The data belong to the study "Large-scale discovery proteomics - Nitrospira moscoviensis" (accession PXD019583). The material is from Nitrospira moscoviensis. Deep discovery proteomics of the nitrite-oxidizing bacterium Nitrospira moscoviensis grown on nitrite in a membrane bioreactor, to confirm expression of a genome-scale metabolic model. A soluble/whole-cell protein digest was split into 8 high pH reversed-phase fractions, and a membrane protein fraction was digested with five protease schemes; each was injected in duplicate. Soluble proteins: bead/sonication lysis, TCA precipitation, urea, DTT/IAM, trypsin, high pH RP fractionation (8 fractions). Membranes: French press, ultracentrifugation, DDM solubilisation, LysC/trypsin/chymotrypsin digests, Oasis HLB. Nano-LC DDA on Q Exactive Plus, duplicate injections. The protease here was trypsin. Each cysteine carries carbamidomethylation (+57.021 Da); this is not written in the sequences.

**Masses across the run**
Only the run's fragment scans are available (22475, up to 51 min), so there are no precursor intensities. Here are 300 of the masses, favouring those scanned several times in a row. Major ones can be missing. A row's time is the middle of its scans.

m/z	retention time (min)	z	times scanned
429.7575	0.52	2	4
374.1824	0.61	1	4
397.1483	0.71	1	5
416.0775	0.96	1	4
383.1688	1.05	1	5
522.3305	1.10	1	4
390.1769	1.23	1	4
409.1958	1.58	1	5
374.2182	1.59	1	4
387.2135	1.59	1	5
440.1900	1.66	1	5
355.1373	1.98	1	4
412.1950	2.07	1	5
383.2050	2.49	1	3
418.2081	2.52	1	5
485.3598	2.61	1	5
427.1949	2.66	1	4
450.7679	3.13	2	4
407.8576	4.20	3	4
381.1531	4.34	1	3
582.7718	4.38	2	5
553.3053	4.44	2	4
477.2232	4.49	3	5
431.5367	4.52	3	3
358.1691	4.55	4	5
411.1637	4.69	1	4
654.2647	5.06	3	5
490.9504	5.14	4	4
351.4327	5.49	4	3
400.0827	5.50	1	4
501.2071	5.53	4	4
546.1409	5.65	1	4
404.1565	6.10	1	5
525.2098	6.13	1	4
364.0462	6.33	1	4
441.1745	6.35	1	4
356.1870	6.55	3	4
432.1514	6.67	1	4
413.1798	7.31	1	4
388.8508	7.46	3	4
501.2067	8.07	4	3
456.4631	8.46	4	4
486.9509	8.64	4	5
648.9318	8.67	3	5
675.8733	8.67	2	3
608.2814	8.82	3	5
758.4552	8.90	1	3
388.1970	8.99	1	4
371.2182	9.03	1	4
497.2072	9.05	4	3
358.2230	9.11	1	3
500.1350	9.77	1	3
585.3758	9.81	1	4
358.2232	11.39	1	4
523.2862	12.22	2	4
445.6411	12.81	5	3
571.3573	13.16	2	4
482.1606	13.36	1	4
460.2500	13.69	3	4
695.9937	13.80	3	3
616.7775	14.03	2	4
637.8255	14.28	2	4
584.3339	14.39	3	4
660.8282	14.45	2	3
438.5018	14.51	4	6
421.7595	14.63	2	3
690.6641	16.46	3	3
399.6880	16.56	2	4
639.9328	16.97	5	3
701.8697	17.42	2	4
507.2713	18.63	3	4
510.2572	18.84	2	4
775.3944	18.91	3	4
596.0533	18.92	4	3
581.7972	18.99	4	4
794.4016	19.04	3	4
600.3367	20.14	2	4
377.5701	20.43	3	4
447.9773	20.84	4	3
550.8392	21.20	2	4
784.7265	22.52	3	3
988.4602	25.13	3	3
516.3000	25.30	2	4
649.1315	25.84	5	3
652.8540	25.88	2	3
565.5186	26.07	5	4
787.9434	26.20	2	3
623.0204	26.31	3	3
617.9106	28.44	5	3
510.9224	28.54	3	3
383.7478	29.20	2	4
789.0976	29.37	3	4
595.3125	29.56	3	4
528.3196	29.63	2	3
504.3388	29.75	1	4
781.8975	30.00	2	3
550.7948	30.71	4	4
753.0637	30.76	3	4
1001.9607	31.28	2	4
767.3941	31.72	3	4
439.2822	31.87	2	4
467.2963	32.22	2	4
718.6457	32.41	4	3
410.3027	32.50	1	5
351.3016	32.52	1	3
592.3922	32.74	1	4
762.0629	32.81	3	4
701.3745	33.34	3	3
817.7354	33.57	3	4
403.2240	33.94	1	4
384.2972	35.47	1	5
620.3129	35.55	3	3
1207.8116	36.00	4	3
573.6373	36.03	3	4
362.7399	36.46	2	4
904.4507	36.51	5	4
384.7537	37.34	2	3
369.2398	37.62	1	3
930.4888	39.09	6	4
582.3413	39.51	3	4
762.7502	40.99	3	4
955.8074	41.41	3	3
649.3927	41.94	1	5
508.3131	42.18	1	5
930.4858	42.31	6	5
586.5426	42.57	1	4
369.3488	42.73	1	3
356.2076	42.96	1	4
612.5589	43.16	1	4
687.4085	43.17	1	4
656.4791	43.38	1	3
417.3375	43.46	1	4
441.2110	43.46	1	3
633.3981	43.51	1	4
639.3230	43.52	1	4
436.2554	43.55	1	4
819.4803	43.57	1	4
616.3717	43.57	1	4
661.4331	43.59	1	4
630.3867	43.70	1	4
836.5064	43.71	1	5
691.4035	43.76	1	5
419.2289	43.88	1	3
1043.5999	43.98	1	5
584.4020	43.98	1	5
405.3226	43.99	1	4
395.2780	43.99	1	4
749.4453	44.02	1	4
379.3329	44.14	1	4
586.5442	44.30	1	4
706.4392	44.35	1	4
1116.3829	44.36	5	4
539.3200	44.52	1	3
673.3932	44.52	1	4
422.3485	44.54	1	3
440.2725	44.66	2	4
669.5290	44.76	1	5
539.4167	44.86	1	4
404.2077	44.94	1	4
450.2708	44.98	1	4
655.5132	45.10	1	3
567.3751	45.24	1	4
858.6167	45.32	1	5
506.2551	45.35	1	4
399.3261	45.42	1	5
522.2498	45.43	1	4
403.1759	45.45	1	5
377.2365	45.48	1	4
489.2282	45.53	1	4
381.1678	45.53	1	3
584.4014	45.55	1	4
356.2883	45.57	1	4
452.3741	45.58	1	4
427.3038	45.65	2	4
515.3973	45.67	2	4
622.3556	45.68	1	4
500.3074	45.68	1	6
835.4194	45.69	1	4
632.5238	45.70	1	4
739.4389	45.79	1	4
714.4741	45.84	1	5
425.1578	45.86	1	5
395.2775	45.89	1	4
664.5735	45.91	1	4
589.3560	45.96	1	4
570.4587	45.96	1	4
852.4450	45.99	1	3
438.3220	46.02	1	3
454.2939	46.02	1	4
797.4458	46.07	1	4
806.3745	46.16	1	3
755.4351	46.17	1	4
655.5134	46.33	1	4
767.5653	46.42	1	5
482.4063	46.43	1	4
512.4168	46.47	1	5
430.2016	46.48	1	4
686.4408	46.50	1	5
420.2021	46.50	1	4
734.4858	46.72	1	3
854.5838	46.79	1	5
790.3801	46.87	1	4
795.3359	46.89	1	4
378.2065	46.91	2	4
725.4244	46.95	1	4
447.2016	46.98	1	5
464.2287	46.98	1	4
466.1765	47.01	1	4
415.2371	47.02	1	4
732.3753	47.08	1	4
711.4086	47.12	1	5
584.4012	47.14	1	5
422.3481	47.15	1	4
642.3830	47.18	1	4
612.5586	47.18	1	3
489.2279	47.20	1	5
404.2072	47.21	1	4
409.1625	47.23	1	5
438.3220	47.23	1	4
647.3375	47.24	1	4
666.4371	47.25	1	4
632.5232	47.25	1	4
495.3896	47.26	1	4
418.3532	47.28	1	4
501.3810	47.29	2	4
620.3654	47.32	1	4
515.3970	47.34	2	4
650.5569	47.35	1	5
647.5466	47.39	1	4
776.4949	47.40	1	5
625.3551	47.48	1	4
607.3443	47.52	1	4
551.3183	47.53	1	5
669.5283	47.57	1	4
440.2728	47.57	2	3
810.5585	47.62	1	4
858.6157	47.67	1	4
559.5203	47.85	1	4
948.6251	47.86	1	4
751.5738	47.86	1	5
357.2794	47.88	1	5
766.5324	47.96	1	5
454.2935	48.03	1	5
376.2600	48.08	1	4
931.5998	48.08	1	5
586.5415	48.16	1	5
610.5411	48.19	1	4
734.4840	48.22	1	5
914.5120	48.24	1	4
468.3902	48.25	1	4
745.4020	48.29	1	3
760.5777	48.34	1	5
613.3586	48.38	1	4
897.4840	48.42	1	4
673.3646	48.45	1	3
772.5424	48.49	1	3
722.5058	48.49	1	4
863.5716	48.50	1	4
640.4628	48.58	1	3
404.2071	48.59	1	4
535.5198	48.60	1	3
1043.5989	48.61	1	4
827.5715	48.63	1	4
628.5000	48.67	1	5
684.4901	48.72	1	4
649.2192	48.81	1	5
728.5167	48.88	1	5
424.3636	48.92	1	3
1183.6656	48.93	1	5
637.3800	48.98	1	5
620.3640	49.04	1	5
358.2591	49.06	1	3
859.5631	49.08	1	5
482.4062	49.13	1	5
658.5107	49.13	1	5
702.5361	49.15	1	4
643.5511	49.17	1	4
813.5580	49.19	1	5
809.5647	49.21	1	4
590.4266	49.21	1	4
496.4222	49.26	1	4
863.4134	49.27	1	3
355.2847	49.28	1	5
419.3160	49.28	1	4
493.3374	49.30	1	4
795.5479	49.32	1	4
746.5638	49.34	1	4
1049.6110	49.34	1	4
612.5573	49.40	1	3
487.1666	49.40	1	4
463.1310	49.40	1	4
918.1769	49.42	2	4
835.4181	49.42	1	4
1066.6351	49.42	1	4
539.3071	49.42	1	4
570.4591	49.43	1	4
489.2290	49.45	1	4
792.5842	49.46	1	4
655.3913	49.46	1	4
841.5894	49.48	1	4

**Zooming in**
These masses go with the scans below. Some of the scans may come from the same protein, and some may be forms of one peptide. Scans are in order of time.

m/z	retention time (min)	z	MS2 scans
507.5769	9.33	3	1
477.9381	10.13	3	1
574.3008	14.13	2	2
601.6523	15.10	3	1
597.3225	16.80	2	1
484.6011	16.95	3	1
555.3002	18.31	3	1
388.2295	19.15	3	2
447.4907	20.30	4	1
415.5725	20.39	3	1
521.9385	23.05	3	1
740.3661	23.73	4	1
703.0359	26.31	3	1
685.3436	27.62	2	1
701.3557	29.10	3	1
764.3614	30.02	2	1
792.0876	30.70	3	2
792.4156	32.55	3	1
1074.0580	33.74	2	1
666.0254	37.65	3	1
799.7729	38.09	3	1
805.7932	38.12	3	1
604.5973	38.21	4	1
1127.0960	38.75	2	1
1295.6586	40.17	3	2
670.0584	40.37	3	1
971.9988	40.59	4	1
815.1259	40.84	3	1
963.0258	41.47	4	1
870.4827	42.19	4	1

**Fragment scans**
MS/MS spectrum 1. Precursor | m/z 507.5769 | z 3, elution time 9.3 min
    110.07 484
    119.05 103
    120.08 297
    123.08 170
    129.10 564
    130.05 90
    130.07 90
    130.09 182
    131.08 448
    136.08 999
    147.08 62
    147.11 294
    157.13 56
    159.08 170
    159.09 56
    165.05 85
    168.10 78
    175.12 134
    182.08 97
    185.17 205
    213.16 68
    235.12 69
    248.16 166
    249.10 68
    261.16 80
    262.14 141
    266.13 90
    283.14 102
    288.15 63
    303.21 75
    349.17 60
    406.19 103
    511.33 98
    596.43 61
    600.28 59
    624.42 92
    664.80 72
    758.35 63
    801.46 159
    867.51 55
Peak annotations: y(1)-H2O at 129.10 | y(1)-NH3 at 130.09 | a(2) at 131.08 | y(1) at 147.11 | b(2) at 159.08 | imm. W at 159.09 | y(2) at 262.14 | y(3) at 349.17 | y(4) at 406.19 | b(6) at 758.35
Potential peptides: {"SAQRWEQQTGSDK": "fairly high"}

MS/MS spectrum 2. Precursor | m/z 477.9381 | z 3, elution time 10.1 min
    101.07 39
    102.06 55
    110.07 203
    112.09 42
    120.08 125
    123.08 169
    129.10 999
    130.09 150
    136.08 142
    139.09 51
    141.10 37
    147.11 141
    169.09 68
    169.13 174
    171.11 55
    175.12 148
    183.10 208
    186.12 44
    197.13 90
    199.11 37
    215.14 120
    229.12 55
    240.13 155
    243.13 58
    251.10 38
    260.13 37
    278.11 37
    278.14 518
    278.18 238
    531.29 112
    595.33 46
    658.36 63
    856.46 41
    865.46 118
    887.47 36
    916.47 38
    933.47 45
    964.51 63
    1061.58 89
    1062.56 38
Peak annotations: imm. E at 102.06 | imm. R-NH3 at 112.09 | imm. F at 120.08 | y(1)-H2O at 129.10 | y(1)-NH3 at 130.09 | y(1) at 147.11 | a(2) at 215.14 | b(2) at 243.13 | y(10)++ at 531.29 | y(11)++ at 595.33 | y(8) at 865.46 | y(9) at 964.51 | y(10) at 1061.58
Potential peptides: {"LEKPVTFRGGAEK": "fairly high"}

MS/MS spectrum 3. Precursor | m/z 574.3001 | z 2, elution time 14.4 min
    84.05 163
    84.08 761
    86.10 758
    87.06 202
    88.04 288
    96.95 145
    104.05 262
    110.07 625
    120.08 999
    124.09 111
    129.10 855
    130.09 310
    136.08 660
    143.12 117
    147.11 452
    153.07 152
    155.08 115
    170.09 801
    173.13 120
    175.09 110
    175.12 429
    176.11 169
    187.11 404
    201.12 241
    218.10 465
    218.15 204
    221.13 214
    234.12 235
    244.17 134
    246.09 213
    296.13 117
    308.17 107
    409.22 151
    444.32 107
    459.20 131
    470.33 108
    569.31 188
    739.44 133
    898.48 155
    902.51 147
Peak annotations: imm. K-NH3 at 84.08 | imm. L/I at 86.10 | a(1) at 87.06 | imm. M at 104.05 | imm. H at 110.07 | y(1)-H2O at 129.10 | y(1)-NH3 at 130.09 | imm. Y at 136.08 | y(1) at 147.11 | y(2)-NH3 at 201.12 | a(2) at 218.10 | y(2) at 218.15 | b(2) at 246.09 | internal TGH at 296.13 | internal GHI at 308.17 | internal TGHI at 409.22 | y(4) at 444.32 | internal YTGH at 459.20 | y(7) at 739.44 | y(8) at 902.51
Potential peptides: {"NMYTGHILAK": "high"}

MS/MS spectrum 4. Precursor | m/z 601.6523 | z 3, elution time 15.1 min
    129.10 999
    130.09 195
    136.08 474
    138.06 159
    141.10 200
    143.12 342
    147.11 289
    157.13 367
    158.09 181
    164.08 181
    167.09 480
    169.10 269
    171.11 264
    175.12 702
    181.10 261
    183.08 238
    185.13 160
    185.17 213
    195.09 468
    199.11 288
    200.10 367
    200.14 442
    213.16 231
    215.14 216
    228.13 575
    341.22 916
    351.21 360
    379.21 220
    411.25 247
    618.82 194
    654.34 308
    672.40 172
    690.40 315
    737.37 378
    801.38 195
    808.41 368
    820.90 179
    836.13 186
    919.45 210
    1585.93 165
Peak annotations: a(2) at 157.13 | y(1)-NH3 at 158.09 | y(1) at 175.12 | b(2) at 185.13 | a(4) at 351.21 | b(4) at 379.21 | y(3) at 411.25 | y(5) at 654.34 | b(7) at 690.40 | y(6)-CH4SO at 737.37 | y(6) at 801.38 | y(7)-CH4SO at 808.41
Potential peptides: {"AIGHPTILQAM(+15.99)NEHVR": "fairly high"}

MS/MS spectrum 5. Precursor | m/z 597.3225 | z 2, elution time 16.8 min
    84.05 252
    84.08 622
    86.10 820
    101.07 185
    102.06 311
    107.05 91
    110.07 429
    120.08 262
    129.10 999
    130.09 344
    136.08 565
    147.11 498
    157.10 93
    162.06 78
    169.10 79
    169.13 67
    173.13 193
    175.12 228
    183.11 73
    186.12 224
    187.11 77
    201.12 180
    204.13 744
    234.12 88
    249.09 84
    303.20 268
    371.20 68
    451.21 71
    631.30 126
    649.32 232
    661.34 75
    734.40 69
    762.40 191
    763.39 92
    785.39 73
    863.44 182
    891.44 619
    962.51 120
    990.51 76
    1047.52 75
Peak annotations: imm. E-H2O at 84.05 | imm. K-NH3 at 84.08 | imm. L/I at 86.10 | imm. E at 102.06 | y(1)-H2O at 129.10 | y(1)-NH3 at 130.09 | imm. Y at 136.08 | y(1) at 147.11 | internal VG at 157.10 | y(2)-H2O at 186.12 | y(2)-NH3 at 187.11 | y(2) at 204.13 | y(3) at 303.20 | b(3) at 451.21 | b(5)-H2O at 631.30 | b(5) at 649.32 | a(6) at 734.40 | b(6) at 762.40 | a(7) at 863.44 | b(7) at 891.44 | a(8) at 962.51 | b(8) at 990.51 | b(9) at 1047.52
Potential peptides: {"RYMPTIEVGK": "high"}

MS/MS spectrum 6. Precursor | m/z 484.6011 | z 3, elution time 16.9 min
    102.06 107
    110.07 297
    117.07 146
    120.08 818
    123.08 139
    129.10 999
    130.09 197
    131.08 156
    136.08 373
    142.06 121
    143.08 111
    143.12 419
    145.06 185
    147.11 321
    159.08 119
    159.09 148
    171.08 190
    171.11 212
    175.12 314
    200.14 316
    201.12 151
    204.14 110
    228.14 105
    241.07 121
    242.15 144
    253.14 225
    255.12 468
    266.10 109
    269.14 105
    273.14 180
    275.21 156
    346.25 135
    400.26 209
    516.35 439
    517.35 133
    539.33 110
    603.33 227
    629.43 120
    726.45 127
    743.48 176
Peak annotations: a(2) at 117.07 | imm. F at 120.08 | y(1)-H2O at 129.10 | y(1)-NH3 at 130.09 | b(2) at 145.06 | y(1) at 147.11 | internal GLA at 242.15 | y(2) at 275.21 | y(3) at 346.25 | y(5) at 516.35 | y(6) at 629.43 | y(7)-NH3 at 726.45 | y(7) at 743.48
Potential peptides: {"GSTSATGFNIGLAKK": "high"}

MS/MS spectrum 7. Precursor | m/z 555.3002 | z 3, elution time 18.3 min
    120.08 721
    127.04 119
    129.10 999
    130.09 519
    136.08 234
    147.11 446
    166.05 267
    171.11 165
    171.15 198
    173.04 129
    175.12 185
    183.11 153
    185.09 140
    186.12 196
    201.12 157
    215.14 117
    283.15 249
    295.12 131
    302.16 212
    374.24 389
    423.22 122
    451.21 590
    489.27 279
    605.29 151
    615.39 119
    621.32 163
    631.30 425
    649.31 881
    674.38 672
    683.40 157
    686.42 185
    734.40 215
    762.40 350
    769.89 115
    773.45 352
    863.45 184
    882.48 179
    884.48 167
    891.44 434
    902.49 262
Relative to scan 5, this peptide measures about 470.25 Da heavier. The peaks in common include scan 5's b(3), b(5), b(6), b(7) and y(1). Shifted by that mass: that scan's y(2) to 674.38 (y(7) here), y(3) to 773.45 (y(8) here).
Peak annotations: y(1)-H2O at 129.10 | y(1)-NH3 at 130.09 | imm. Y at 136.08 | y(1) at 147.11 | internal GL at 171.11 | internal GK at 186.12 | internal TI at 215.14 | b(2)-H2O at 302.16 | y(4) at 374.24 | a(3) at 423.22 | b(3) at 451.21 | y(5) at 489.27 | a(5) at 621.32 | b(5)-H2O at 631.30 | b(5) at 649.31 | y(7) at 674.38 | a(6) at 734.40 | b(6) at 762.40 | y(8) at 773.45 | a(7) at 863.45 | y(9)-H2O at 884.48 | b(7) at 891.44 | y(9) at 902.49
Potential peptides: {"RYMPTIEVGKDGGLK": "high"}

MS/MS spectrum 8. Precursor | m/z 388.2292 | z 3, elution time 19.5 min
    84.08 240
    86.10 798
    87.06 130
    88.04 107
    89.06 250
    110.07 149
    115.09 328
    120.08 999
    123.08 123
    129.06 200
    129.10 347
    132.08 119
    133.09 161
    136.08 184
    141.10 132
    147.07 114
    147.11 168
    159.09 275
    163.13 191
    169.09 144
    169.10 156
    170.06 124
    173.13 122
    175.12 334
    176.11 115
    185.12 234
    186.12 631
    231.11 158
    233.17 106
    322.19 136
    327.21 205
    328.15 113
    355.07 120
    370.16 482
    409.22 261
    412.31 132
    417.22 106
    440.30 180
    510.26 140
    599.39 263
Peak annotations: imm. L/I at 86.10 | imm. N at 87.06 | imm. F at 120.08 | y(1) at 175.12 | y(2) at 322.19 | b(3) at 327.21 | y(3) at 409.22 | a(4) at 412.31 | b(4) at 440.30
Potential peptides: {"RLGLTNVSFR": "high"}

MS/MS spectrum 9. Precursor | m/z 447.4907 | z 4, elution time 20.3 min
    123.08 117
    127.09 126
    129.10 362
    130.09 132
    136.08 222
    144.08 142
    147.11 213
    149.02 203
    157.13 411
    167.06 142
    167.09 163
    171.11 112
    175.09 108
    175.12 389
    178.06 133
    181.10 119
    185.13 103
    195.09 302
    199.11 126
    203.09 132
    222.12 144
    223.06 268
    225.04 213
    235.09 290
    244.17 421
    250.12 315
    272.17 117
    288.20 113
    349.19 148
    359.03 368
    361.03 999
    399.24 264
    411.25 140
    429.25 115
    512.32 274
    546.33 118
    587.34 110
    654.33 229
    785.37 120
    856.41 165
Compared with scan 4, the neutral mass is about 16.00 Da lighter. Recurring here: scan 4's b(2), y(1), y(3) and y(5). Shifted by that mass: scan 4's y(6) to 785.37.
Peak annotations: a(2) at 157.13 | y(1) at 175.12 | b(2) at 185.13 | y(3) at 411.25 | y(5) at 654.33 | y(6) at 785.37 | y(7) at 856.41
Potential peptides: {"AIGHPTILQAMNEHVR": "fairly high"}

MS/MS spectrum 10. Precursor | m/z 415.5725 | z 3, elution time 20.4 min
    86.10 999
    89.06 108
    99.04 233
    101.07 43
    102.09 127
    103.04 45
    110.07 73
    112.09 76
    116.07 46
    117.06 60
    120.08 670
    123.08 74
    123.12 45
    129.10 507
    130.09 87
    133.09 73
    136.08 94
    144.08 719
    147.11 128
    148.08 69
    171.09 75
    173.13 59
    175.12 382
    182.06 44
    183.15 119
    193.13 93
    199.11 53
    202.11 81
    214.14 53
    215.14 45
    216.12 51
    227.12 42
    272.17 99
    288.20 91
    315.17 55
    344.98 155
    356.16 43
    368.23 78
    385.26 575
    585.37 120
Peak annotations: imm. L/I at 86.10 | imm. R-NH3 at 112.09 | imm. F at 120.08 | y(1) at 175.12 | y(3)++ at 193.13 | internal PT at 199.11 | y(2) at 288.20 | b(3) at 315.17 | y(3)-NH3 at 368.23 | y(3) at 385.26 | y(5) at 585.37
Potential peptides: {"AKDPTFSIPIR": "high"}

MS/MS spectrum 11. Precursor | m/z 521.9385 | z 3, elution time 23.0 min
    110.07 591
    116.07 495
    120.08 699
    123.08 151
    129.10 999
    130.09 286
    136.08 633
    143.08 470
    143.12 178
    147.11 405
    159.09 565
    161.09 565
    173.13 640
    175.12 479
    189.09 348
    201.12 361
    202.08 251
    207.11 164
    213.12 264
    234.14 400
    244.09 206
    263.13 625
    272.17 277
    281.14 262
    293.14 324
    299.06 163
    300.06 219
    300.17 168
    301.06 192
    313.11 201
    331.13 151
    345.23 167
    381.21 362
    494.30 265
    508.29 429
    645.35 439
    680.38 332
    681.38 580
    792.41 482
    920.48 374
Peak annotations: imm. H at 110.07 | imm. F at 120.08 | imm. Y at 136.08 | a(2) at 173.13 | y(1) at 175.12 | b(2) at 201.12 | internal SNE-H2O at 313.11 | internal SNE at 331.13 | y(3) at 345.23 | y(4) at 508.29 | y(5) at 645.35 | y(6) at 792.41 | y(7) at 920.48
Potential peptides: {"LSNESIQFHYLGR": "high"}

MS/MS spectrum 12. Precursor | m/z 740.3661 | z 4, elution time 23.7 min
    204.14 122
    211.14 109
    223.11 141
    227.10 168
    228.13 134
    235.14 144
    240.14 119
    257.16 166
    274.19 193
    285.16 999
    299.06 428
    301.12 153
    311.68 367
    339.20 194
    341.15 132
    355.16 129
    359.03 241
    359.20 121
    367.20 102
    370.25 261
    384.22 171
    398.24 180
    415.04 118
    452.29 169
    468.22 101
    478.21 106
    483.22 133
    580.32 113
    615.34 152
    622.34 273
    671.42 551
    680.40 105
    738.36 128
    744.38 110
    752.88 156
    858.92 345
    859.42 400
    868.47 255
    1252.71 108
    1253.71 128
Peak annotations: no ion series assigned
Potential peptides: unassigned

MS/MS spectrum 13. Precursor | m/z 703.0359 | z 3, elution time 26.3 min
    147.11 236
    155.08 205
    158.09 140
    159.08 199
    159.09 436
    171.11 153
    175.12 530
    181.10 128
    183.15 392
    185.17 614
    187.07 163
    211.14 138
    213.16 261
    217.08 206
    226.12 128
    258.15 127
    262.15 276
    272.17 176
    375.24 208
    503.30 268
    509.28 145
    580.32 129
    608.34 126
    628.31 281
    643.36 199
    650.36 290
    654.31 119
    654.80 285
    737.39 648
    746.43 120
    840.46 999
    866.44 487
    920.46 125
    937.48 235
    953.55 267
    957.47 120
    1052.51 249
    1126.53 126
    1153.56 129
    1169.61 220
Peak annotations: y(1)-NH3 at 158.09 | internal DA-CO at 159.08 | y(1) at 175.12 | a(2) at 185.17 | internal DA at 187.07 | b(2) at 213.16 | internal TD at 217.08 | y(2) at 262.15 | y(3) at 375.24 | y(4) at 503.30 | y(5) at 650.36 | y(6) at 737.39 | b(7) at 840.46 | y(7) at 866.44 | y(8)-NH3 at 920.46 | y(8) at 937.48 | b(8) at 953.55 | y(9) at 1052.51 | y(10) at 1153.56 | b(10) at 1169.61
Potential peptides: {"VIVRQEDITDAESFQLSR picked at isotope +1": "high"}

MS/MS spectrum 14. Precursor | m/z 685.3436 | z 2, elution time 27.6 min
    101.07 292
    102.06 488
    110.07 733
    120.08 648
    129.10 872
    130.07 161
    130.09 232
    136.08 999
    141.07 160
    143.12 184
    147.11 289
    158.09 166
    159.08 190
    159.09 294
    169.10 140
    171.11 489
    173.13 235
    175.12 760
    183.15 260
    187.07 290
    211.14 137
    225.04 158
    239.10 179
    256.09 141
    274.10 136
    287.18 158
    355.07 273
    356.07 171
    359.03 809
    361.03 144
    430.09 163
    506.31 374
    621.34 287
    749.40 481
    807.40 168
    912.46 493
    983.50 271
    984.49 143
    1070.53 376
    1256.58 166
Peak annotations: imm. Q at 101.07 | imm. E at 102.06 | imm. F at 120.08 | imm. Y at 136.08 | internal SA-H2O at 141.07 | a(2) at 143.12 | y(1)-NH3 at 158.09 | internal SA at 159.08 | b(2) at 171.11 | y(1) at 175.12 | internal GE at 187.07 | internal GES-H2O at 256.09 | internal GES at 274.10 | y(4) at 506.31 | y(5) at 621.34 | y(6) at 749.40 | y(7) at 912.46 | y(8) at 983.50 | y(9) at 1070.53 | y(11) at 1256.58
Potential peptides: {"LGESAYQDFLAR": "high"}

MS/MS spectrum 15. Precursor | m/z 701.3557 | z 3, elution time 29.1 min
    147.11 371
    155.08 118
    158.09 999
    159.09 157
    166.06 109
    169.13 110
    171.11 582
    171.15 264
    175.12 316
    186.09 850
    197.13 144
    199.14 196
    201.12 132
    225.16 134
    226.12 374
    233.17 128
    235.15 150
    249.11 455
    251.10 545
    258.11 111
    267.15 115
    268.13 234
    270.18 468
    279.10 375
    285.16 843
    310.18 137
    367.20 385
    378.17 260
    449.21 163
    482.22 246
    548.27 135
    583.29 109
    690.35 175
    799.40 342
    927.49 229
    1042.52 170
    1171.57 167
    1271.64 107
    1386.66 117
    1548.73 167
Peak annotations: y(1) at 147.11 | a(2) at 158.09 | internal AV at 171.11 | internal VV-CO at 171.15 | b(2) at 186.09 | internal VV at 199.14 | internal YD-CO at 251.10 | b(3)-H2O at 267.15 | b(3)-NH3 at 268.13 | internal AVV at 270.18 | internal YD at 279.10 | b(3) at 285.16 | y(2) at 310.18 | y(3) at 367.20 | internal VYD at 378.17 | internal AVYD at 449.21 | y(4) at 482.22 | y(7) at 799.40 | y(8) at 927.49 | y(9) at 1042.52 | y(10) at 1171.57 | y(13) at 1548.73
Potential peptides: {"NAVVAVYDVEDKGFIDGYK": "high"}

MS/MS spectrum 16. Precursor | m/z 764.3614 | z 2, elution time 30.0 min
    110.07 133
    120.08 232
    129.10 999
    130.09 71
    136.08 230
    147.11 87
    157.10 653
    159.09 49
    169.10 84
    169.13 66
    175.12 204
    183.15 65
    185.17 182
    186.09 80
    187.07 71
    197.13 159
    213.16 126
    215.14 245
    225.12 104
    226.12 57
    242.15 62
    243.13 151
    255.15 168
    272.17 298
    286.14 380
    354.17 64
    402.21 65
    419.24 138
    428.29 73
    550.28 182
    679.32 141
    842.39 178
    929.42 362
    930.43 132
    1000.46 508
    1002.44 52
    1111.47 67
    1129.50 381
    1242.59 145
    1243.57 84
Peak annotations: imm. F at 120.08 | a(2) at 129.10 | imm. Y at 136.08 | b(2) at 157.10 | y(1) at 175.12 | internal EL-CO at 215.14 | internal EL-H2O at 225.12 | internal EL at 243.13 | y(2)-NH3 at 255.15 | y(2) at 272.17 | b(3) at 286.14 | y(3)-NH3 at 402.21 | y(3) at 419.24 | y(4) at 550.28 | y(5) at 679.32 | y(6) at 842.39 | y(7) at 929.42 | y(8) at 1000.46 | y(9) at 1129.50 | y(10) at 1242.59
Potential peptides: {"GVELEASYEMFPR": "high"}

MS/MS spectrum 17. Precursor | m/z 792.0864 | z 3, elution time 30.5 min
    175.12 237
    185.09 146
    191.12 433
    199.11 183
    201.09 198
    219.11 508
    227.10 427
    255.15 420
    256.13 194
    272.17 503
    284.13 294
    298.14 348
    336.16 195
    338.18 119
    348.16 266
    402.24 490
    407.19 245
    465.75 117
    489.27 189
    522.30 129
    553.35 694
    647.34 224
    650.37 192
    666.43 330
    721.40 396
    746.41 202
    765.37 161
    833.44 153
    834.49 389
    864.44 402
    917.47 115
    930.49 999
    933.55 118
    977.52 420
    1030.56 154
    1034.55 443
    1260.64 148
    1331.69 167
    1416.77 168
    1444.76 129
Peak annotations: internal ASP at 256.13 | internal GPE at 284.13 | internal PEA at 298.14 | y(4) at 402.24 | y(10)++ at 465.75 | y(7) at 647.34 | y(8) at 746.41 | b(6) at 765.37 | y(9) at 833.44 | b(7) at 864.44 | y(10) at 930.49 | b(8) at 977.52 | b(9) at 1034.55 | b(11) at 1260.64 | b(12) at 1331.69 | a(13) at 1416.77 | b(13) at 1444.76
Potential peptides: {"ARFNEFVLGPEALPSVSASPASK": "high"}

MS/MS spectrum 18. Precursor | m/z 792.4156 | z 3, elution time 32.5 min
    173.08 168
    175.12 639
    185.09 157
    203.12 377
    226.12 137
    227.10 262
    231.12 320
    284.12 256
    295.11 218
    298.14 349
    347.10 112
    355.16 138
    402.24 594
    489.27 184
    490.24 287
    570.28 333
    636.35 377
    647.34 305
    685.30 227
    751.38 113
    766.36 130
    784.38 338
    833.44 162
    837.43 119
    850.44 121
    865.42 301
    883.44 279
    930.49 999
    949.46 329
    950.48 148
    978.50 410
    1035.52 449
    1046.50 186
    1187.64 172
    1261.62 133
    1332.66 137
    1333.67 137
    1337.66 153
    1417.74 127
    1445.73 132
Against scan 17, the neutral mass is about 0.99 Da heavier. Shared peaks include scan 17's y(4), y(7), y(9) and y(10). Moved by the same mass: that scan's b(6) to 766.36, b(7) to 865.42, b(8) to 978.50, b(9) to 1035.52, b(11) to 1261.62.
Peak annotations: internal PS at 185.09 | internal PE at 227.10 | internal GPE at 284.12 | internal PEA at 298.14 | internal GPEA at 355.16 | y(4) at 402.24 | y(5) at 489.27 | b(4) at 490.24 | y(7) at 647.34 | b(6) at 766.36 | y(9) at 833.44 | a(7) at 837.43 | b(7) at 865.42 | y(10) at 930.49 | b(8) at 978.50 | b(9) at 1035.52 | b(11) at 1261.62 | b(12) at 1332.66 | a(13) at 1417.74 | b(13) at 1445.73
Potential peptides: {"ARFN(+0.98)EFVLGPEALPSVSASPASK": "fairly high"}

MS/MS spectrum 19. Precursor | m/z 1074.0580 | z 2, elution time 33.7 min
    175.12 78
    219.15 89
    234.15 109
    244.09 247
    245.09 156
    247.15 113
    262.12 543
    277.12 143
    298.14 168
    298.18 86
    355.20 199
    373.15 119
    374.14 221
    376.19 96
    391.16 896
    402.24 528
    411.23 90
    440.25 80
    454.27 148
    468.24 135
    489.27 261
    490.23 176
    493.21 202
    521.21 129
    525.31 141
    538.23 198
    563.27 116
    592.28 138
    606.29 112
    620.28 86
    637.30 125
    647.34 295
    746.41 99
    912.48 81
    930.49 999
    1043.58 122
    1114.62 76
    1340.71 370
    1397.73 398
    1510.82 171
Against scan 17, this peptide measures about 227.14 Da lighter. Recurring here: scan 17's y(4), y(7), y(8) and y(10). Shifted by that mass: scan 17's b(6) to 538.23 (b(4) here), b(7) to 637.30 (b(5) here).
Peak annotations: internal FV-CO at 219.15 | y(2) at 234.15 | internal NE at 244.09 | b(2)-NH3 at 245.09 | internal FV at 247.15 | b(2) at 262.12 | internal EF at 277.12 | internal PEA at 298.14 | internal LPS at 298.18 | b(3)-H2O at 373.15 | b(3)-NH3 at 374.14 | internal EFV at 376.19 | b(3) at 391.16 | y(4) at 402.24 | internal PEAL at 411.23 | y(5) at 489.27 | b(4)-NH3 at 521.21 | b(4) at 538.23 | b(5) at 637.30 | y(7) at 647.34 | y(8) at 746.41 | y(10)-H2O at 912.48 | y(10) at 930.49 | y(11) at 1043.58 | y(12) at 1114.62 | y(14) at 1340.71 | y(15) at 1397.73 | y(16) at 1510.82
Potential peptides: {"FNEFVLGPEALPSVSASPASK": "high"}

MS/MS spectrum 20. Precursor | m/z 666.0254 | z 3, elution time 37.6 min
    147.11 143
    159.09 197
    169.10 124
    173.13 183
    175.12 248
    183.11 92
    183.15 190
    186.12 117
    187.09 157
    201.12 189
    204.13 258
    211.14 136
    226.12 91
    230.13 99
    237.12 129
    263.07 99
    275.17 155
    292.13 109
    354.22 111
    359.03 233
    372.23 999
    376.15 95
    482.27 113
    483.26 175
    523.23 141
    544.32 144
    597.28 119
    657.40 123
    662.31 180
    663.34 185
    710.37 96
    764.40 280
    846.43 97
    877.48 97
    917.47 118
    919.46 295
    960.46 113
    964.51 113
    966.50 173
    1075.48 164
Peak annotations: y(1) at 147.11 | internal PA at 169.10 | internal LS-CO at 173.13 | internal LS-H2O at 183.11 | a(2) at 183.15 | y(2)-H2O at 186.12 | internal LS at 201.12 | y(2) at 204.13 | b(2) at 211.14 | internal QP at 226.12 | internal M(+15.99)D at 263.07 | y(3) at 275.17 | internal YQ at 292.13 | y(4)-H2O at 354.22 | y(4) at 372.23 | internal LM(+15.99)D at 376.15 | y(5)-NH3 at 483.26 | internal FLM(+15.99)D at 523.23 | b(5) at 544.32 | b(6) at 657.40 | y(6) at 663.34 | y(7) at 764.40 | y(8) at 877.48 | b(8) at 919.46 | y(9) at 964.51
Potential peptides: {"LPSVFLM(+15.99)DLSLTYQPAGK": "high"}

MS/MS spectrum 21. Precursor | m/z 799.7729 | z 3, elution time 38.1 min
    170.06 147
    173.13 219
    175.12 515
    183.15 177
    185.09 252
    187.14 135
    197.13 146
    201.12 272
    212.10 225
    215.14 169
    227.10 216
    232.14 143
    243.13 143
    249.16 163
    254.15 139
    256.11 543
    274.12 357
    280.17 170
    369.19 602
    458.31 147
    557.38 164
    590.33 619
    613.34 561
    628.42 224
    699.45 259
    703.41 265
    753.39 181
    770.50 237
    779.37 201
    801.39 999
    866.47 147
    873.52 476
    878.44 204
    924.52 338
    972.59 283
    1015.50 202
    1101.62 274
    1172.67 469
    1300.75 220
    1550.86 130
Peak annotations: internal SL-CO at 173.13 | y(1) at 175.12 | internal PS at 185.09 | internal TL-CO at 187.14 | internal TL-H2O at 197.13 | internal SL at 201.12 | internal TL at 215.14 | y(2) at 232.14 | b(2)-H2O at 256.11 | b(2) at 274.12 | b(3)-H2O at 369.19 | y(6) at 590.33 | y(7) at 703.41 | y(9) at 873.52 | y(18)++ at 924.52 | y(10) at 972.59 | y(11) at 1101.62 | y(12) at 1172.67 | y(13) at 1300.75 | y(15) at 1550.86
Potential peptides: {"WSLYPSISYKAEVGLIGTLSGR": "fairly high"}

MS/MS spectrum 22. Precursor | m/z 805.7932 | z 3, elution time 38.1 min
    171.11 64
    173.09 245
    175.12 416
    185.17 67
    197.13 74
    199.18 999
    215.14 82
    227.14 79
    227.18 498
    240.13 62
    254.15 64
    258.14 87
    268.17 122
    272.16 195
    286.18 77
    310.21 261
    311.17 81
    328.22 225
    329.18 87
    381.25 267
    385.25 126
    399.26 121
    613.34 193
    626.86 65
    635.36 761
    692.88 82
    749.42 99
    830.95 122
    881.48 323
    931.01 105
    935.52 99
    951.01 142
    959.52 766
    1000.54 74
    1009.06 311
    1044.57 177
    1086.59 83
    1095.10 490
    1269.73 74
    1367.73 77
Peak annotations: internal AV at 171.11 | internal TA at 173.09 | y(1) at 175.12 | internal IT-H2O at 197.13 | a(2) at 199.18 | internal IT at 215.14 | b(2) at 227.18 | internal GVT-H2O at 240.13 | internal TAV-H2O at 254.15 | internal GVT at 258.14 | internal ITA-H2O at 268.17 | internal TAV at 272.16 | internal ITA at 286.18 | b(3)-H2O at 310.21 | b(3) at 328.22 | internal TAVG at 329.18 | b(4)-H2O at 381.25 | internal ITAV at 385.25 | b(4) at 399.26 | y(11)++ at 635.36 | y(12)++ at 692.88 | y(13)++ at 749.42 | y(14)++ at 830.95 | y(15)++ at 881.48 | y(16)++ at 931.01 | y(8)-NH3 at 935.52 | y(17)-NH3++ at 951.01 | y(17)++ at 959.52 | y(18)-NH3++ at 1000.54 | y(18)++ at 1009.06 | y(19)++ at 1044.57 | y(20)-NH3++ at 1086.59 | y(20)++ at 1095.10 | y(11) at 1269.73 | y(12)-NH3 at 1367.73
Potential peptides: {"LITAVGVTYLDAFVNHLSAVRR": "high"}

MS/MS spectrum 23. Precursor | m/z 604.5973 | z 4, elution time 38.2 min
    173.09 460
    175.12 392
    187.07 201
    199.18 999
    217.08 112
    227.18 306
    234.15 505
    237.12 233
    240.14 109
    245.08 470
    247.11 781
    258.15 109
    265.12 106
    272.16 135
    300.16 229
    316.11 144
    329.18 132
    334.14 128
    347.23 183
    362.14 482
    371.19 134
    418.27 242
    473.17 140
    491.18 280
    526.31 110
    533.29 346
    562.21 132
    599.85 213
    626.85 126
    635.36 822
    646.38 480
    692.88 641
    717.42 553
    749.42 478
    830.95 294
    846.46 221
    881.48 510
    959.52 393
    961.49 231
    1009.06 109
Same neutral mass as scan 22, at another charge and at about the same time. Shared peaks include scan 22's y(1), y(11)++, y(12)++, y(13)++, y(14)++, y(15)++, y(17)++ and y(18)++.
Peak annotations: internal TA at 173.09 | y(1) at 175.12 | internal DA at 187.07 | a(2) at 199.18 | b(2) at 227.18 | internal TY-CO at 237.12 | internal GVT-H2O at 240.14 | internal TY-H2O at 247.11 | internal GVT at 258.15 | internal TY at 265.12 | internal TAV at 272.16 | internal LDA at 300.16 | internal TAVG at 329.18 | internal DAF at 334.14 | y(9)++ at 526.31 | y(10)++ at 599.85 | y(11)-NH3++ at 626.85 | y(11)++ at 635.36 | y(12)++ at 692.88 | y(13)++ at 749.42 | y(14)++ at 830.95 | y(15)++ at 881.48 | y(17)++ at 959.52 | y(18)++ at 1009.06
Potential peptides: {"LITAVGVTYLDAFVNHLSAVRR": "high"}

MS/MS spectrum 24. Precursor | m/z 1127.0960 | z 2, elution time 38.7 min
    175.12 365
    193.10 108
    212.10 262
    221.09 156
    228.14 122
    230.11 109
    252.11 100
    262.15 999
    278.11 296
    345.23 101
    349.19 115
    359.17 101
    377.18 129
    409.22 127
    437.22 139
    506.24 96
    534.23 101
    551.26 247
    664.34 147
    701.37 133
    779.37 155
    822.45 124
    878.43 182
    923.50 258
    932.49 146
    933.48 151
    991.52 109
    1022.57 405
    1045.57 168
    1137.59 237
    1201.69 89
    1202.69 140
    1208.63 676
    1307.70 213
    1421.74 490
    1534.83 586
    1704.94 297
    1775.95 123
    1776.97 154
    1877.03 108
Peak annotations: y(1) at 175.12 | a(2) at 193.10 | internal TAG-H2O at 212.10 | b(2) at 221.09 | internal LN at 228.14 | internal TAG at 230.11 | b(3) at 278.11 | y(3) at 345.23 | a(4) at 349.19 | b(4)-H2O at 359.17 | b(4) at 377.18 | b(8)-H2O at 701.37 | y(7) at 822.45 | y(8) at 923.50 | y(9) at 1022.57 | b(11) at 1045.57 | y(10) at 1137.59 | y(11) at 1208.63 | y(12) at 1307.70 | y(13) at 1421.74 | y(14) at 1534.83 | y(16) at 1704.94 | y(17) at 1775.95 | y(18) at 1877.03
Potential peptides: {"GYGVTAGILNVADVTYNSLAVR": "high"}

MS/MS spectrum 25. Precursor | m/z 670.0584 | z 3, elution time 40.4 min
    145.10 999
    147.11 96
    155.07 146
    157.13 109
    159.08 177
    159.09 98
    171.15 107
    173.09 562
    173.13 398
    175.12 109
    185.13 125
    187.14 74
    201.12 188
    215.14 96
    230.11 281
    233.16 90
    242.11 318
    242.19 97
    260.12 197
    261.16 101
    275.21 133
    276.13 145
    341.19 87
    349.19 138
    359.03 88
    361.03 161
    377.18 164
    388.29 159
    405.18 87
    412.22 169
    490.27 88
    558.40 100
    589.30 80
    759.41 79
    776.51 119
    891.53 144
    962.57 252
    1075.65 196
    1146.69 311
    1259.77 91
Peak annotations: a(2) at 145.10 | y(1) at 147.11 | internal IA-CO at 157.13 | internal AS at 159.08 | b(2) at 173.09 | internal SI-CO at 173.13 | internal IA at 185.13 | internal IT-CO at 187.14 | internal SI at 201.12 | internal IT at 215.14 | internal TGA at 230.11 | internal FI-CO at 233.16 | b(3)-H2O at 242.11 | internal LK at 242.19 | b(3) at 260.12 | internal FI at 261.16 | y(2) at 275.21 | internal GAF at 276.13 | internal TGAF at 377.18 | y(3) at 388.29 | internal ADAF at 405.18 | y(5) at 558.40 | y(7) at 776.51 | y(8) at 891.53 | y(9) at 962.57 | y(10) at 1075.65 | y(11) at 1146.69 | y(12) at 1259.77
Potential peptides: {"TASITGAFIALADAFAVLKK": "high"}

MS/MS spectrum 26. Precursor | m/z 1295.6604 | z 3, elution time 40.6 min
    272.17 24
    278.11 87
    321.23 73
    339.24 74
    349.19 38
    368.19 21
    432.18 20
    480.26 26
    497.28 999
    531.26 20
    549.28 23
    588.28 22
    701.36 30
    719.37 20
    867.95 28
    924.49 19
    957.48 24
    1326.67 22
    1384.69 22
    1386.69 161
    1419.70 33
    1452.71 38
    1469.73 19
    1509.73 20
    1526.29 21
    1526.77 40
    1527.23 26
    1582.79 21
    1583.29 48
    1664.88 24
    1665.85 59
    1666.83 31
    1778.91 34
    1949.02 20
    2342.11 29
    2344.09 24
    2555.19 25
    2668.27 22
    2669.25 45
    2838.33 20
Peak annotations: y(2) at 272.17 | b(3) at 278.11 | y(5)-NH3 at 480.26 | y(5) at 497.28 | b(6)-H2O at 531.26 | b(7)-H2O at 588.28 | b(8)-H2O at 701.36 | b(8) at 719.37 | y(9) at 957.48 | y(24)++ at 1326.67 | y(13) at 1386.69 | y(26)++ at 1419.70 | y(29)++ at 1582.79 | y(29)++ iso1 at 1583.29
Potential peptides: {"GYGVTAGILNVADVTYNSLAVRFDPFNAPTFDPGAPR picked at isotope +2": "very low", "GYGVTAGILN(+0.98)VADVTYNSLAVRFDPFNAPTFDPGAPR picked at isotope +1": "very low"}
The extra dalton could be deamidation or an isotope peak.

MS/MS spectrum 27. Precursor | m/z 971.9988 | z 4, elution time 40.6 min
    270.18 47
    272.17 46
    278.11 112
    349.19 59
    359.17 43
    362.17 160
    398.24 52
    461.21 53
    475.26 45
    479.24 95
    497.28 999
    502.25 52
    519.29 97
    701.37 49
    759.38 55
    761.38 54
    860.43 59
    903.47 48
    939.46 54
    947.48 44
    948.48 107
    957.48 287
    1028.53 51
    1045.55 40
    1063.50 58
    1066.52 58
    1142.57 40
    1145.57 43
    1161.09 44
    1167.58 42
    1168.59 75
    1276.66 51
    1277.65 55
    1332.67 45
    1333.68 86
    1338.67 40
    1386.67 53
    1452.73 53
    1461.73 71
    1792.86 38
Peak annotations: y(2) at 272.17 | b(3) at 278.11 | b(4)-H2O at 359.17 | internal GILN at 398.24 | internal PTFD at 461.21 | y(9)++ at 479.24 | y(5) at 497.28 | b(8)-H2O at 701.37 | y(7) at 759.38 | y(8) at 860.43 | y(9)-H2O at 939.46 | y(9) at 957.48 | y(10) at 1028.53 | y(11) at 1142.57 | y(13) at 1386.67
Potential peptides: {"GYGVTAGILNVADVTYNSLAVRFDPFNAPTFDPGAPR picked at isotope +2": "low", "GYGVTAGILNVADVTYN(+0.98)SLAVRFDPFNAPTFDPGAPR picked at isotope +1": "very low", "GYGVTAGILN(+0.98)VADVTYNSLAVRFDPFNAPTFDPGAPR picked at isotope +1": "very low"}
The extra dalton could be deamidation or an isotope peak.

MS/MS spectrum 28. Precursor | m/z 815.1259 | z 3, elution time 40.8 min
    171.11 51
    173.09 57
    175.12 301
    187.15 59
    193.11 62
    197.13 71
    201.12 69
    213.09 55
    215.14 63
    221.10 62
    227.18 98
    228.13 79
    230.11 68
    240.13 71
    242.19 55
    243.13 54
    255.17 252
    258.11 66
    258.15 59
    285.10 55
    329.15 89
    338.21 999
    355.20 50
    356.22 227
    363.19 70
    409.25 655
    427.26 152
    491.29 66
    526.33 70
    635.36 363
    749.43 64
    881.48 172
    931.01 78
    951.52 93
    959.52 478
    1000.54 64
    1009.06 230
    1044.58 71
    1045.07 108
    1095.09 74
Peak annotations: internal AV at 171.11 | internal TA at 173.09 | y(1) at 175.12 | internal IT-CO at 187.15 | internal IT-H2O at 197.13 | internal VT at 201.12 | internal IT at 215.14 | a(2) at 227.18 | internal AVG at 228.13 | internal GVT-H2O at 240.13 | b(2) at 255.17 | internal GVT at 258.15 | b(3)-H2O at 338.21 | b(3) at 356.22 | b(4)-H2O at 409.25 | b(4) at 427.26 | b(5) at 526.33 | y(11)++ at 635.36 | y(13)++ at 749.43 | y(15)++ at 881.48 | y(16)++ at 931.01 | y(17)++ at 959.52 | y(18)-NH3++ at 1000.54 | y(18)++ at 1009.06 | y(19)++ at 1044.58 | y(19)++ iso1 at 1045.07 | y(20)++ at 1095.09
Potential peptides: {"(+27.99)-LITAVGVTYLDAFVNHLSAVRR": "low"}

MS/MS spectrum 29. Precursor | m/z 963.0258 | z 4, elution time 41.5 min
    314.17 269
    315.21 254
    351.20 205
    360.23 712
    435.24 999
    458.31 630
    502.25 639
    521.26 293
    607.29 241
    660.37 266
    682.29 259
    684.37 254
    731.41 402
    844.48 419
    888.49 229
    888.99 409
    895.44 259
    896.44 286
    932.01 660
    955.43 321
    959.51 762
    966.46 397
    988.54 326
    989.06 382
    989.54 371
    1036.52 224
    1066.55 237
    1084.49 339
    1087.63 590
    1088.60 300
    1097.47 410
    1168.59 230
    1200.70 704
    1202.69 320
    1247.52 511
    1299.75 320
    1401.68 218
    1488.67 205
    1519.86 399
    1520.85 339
Peak annotations: internal LEA at 314.17 | b(3) at 360.23 | y(4) at 458.31 | y(6) at 660.37 | y(7) at 731.41 | y(8) at 844.48 | y(17)++ at 888.49 | y(17)++ iso1 at 888.99 | y(18)++ at 932.01 | y(9) at 959.51 | y(19)++ at 988.54 | y(10) at 1087.63 | y(11) at 1200.70 | y(12) at 1299.75 | y(14) at 1519.86
Potential peptides: {"VLFLTSFADDHTVLEAILSGAQGYVLKDIASDALVR picked at isotope +1": "fairly high"}

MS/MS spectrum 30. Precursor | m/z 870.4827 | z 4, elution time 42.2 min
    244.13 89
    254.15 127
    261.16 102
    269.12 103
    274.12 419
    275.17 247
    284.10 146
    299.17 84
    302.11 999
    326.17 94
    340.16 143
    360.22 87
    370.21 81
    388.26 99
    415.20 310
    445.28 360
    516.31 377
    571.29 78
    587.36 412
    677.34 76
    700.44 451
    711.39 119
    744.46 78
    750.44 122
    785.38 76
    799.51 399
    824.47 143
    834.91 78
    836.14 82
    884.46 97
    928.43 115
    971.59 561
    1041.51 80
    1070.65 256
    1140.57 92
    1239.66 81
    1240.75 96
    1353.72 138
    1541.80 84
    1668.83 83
Peak annotations: no ion series assigned
Potential peptides: unidentified

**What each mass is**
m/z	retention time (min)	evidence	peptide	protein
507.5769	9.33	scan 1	SAQRWEQQTGSDK	Putative ATP synthase F0, subunit I (A0A0K2GIW8)
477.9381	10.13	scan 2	LEKPVTFRGGAEK	Rhamnogalacturonan lyase domain-containing protein (A0A0K2GHF5)
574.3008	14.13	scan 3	NMYTGHILAK	Putative SAM-dependent methyltransferase (A0A0K2GGA7)
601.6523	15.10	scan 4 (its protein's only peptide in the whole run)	AIGHPTILQAM(+15.99)NEHVR	Uncharacterized protein (A0A0K2GB14) (rests on one peptide)
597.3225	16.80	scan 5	RYMPTIEVGK	Rhamnogalacturonan lyase domain-containing protein (A0A0K2GHF5)
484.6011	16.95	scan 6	GSTSATGFNIGLAKK	Rhamnogalacturonan lyase domain-containing protein (A0A0K2GHF5)
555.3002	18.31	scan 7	RYMPTIEVGKDGGLK	Rhamnogalacturonan lyase domain-containing protein (A0A0K2GHF5)
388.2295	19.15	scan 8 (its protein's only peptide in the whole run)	RLGLTNVSFR	Putative Ubiquinone/menaquinone biosynthesis methyltransferase UbiE (A0A0K2GHU6) (rests on one peptide)
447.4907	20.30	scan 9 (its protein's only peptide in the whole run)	AIGHPTILQAMNEHVR	Uncharacterized protein (A0A0K2GB14) (rests on one peptide)
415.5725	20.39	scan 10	AKDPTFSIPIR	top6A
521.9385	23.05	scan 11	LSNESIQFHYLGR	Putative SAM-dependent methyltransferase (A0A0K2GGA7)
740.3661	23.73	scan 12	unlabelled	-
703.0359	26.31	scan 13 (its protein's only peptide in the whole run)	VIVRQEDITDAESFQLSR picked at isotope +1	rny (rests on one peptide)
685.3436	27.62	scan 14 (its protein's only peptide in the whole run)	LGESAYQDFLAR	Putative Peptidase, family M48 (A0A0K2GJA6) (rests on one peptide)
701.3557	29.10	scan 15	NAVVAVYDVEDKGFIDGYK	Rhamnogalacturonan lyase domain-containing protein (A0A0K2GHF5)
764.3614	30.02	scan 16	GVELEASYEMFPR	TonB-dependent receptor (A0A0K2GAR6)
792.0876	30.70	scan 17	ARFNEFVLGPEALPSVSASPASK	Lipoprotein (A0A0K2GGW7)
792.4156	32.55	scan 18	ARFN(+0.98)EFVLGPEALPSVSASPASK	Lipoprotein (A0A0K2GGW7)
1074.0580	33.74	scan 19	FNEFVLGPEALPSVSASPASK	Lipoprotein (A0A0K2GGW7)
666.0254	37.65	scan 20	LPSVFLM(+15.99)DLSLTYQPAGK	TonB-dependent receptor (A0A0K2GAR6)
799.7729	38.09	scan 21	WSLYPSISYKAEVGLIGTLSGR	TonB-dependent receptor (A0A0K2GAR6)
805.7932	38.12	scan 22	LITAVGVTYLDAFVNHLSAVRR	TonB-dependent receptor (A0A0K2GAR6)
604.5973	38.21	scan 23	LITAVGVTYLDAFVNHLSAVRR	TonB-dependent receptor (A0A0K2GAR6)
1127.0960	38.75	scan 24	GYGVTAGILNVADVTYNSLAVR	TonB-dependent receptor (A0A0K2GAR6)
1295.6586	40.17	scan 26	GYGVTAGILNVADVTYNSLAVRFDPFNAPTFDPGAPR picked at isotope +2 (only a guess)	TonB-dependent receptor (A0A0K2GAR6), if the peptide is right
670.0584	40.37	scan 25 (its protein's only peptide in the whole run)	TASITGAFIALADAFAVLKK	rph (rests on one peptide)
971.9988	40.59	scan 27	GYGVTAGILNVADVTYNSLAVRFDPFNAPTFDPGAPR picked at isotope +2 (uncertain)	TonB-dependent receptor (A0A0K2GAR6)
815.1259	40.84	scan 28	(+27.99)-LITAVGVTYLDAFVNHLSAVRR (only a guess)	TonB-dependent receptor (A0A0K2GAR6), if the peptide is right
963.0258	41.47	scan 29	VLFLTSFADDHTVLEAILSGAQGYVLKDIASDALVR picked at isotope +1	devR
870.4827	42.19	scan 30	unlabelled	-

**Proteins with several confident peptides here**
- Scans 2, 5, 6, 7 and 15: 5 peptides of Rhamnogalacturonan lyase domain-containing protein (NITMOv2_3655, A0A0K2GHF5). These scans cover residues 70-103, 156-170 and 174-186 of its 265 residues.
- Scans 3 and 11: 2 peptides of Putative SAM-dependent methyltransferase (NITMOv2_3497, A0A0K2GGA7). These scans cover residues 81-93 and 302-311 of its 314 residues.
- Scans 16, 20, 21, 22, 23, 24 and 27: 6 peptides of TonB-dependent receptor (NITMOv2_1614, A0A0K2GAR6). These scans cover residues 564-598, 615-636 and 651-705 of its 715 residues. Scans 26 and 28 may belong here too.
- Scans 17, 18 and 19: 2 peptides of Lipoprotein (NITMOv2_3791, A0A0K2GGW7). These scans cover residues 118-140 of its 140 residues.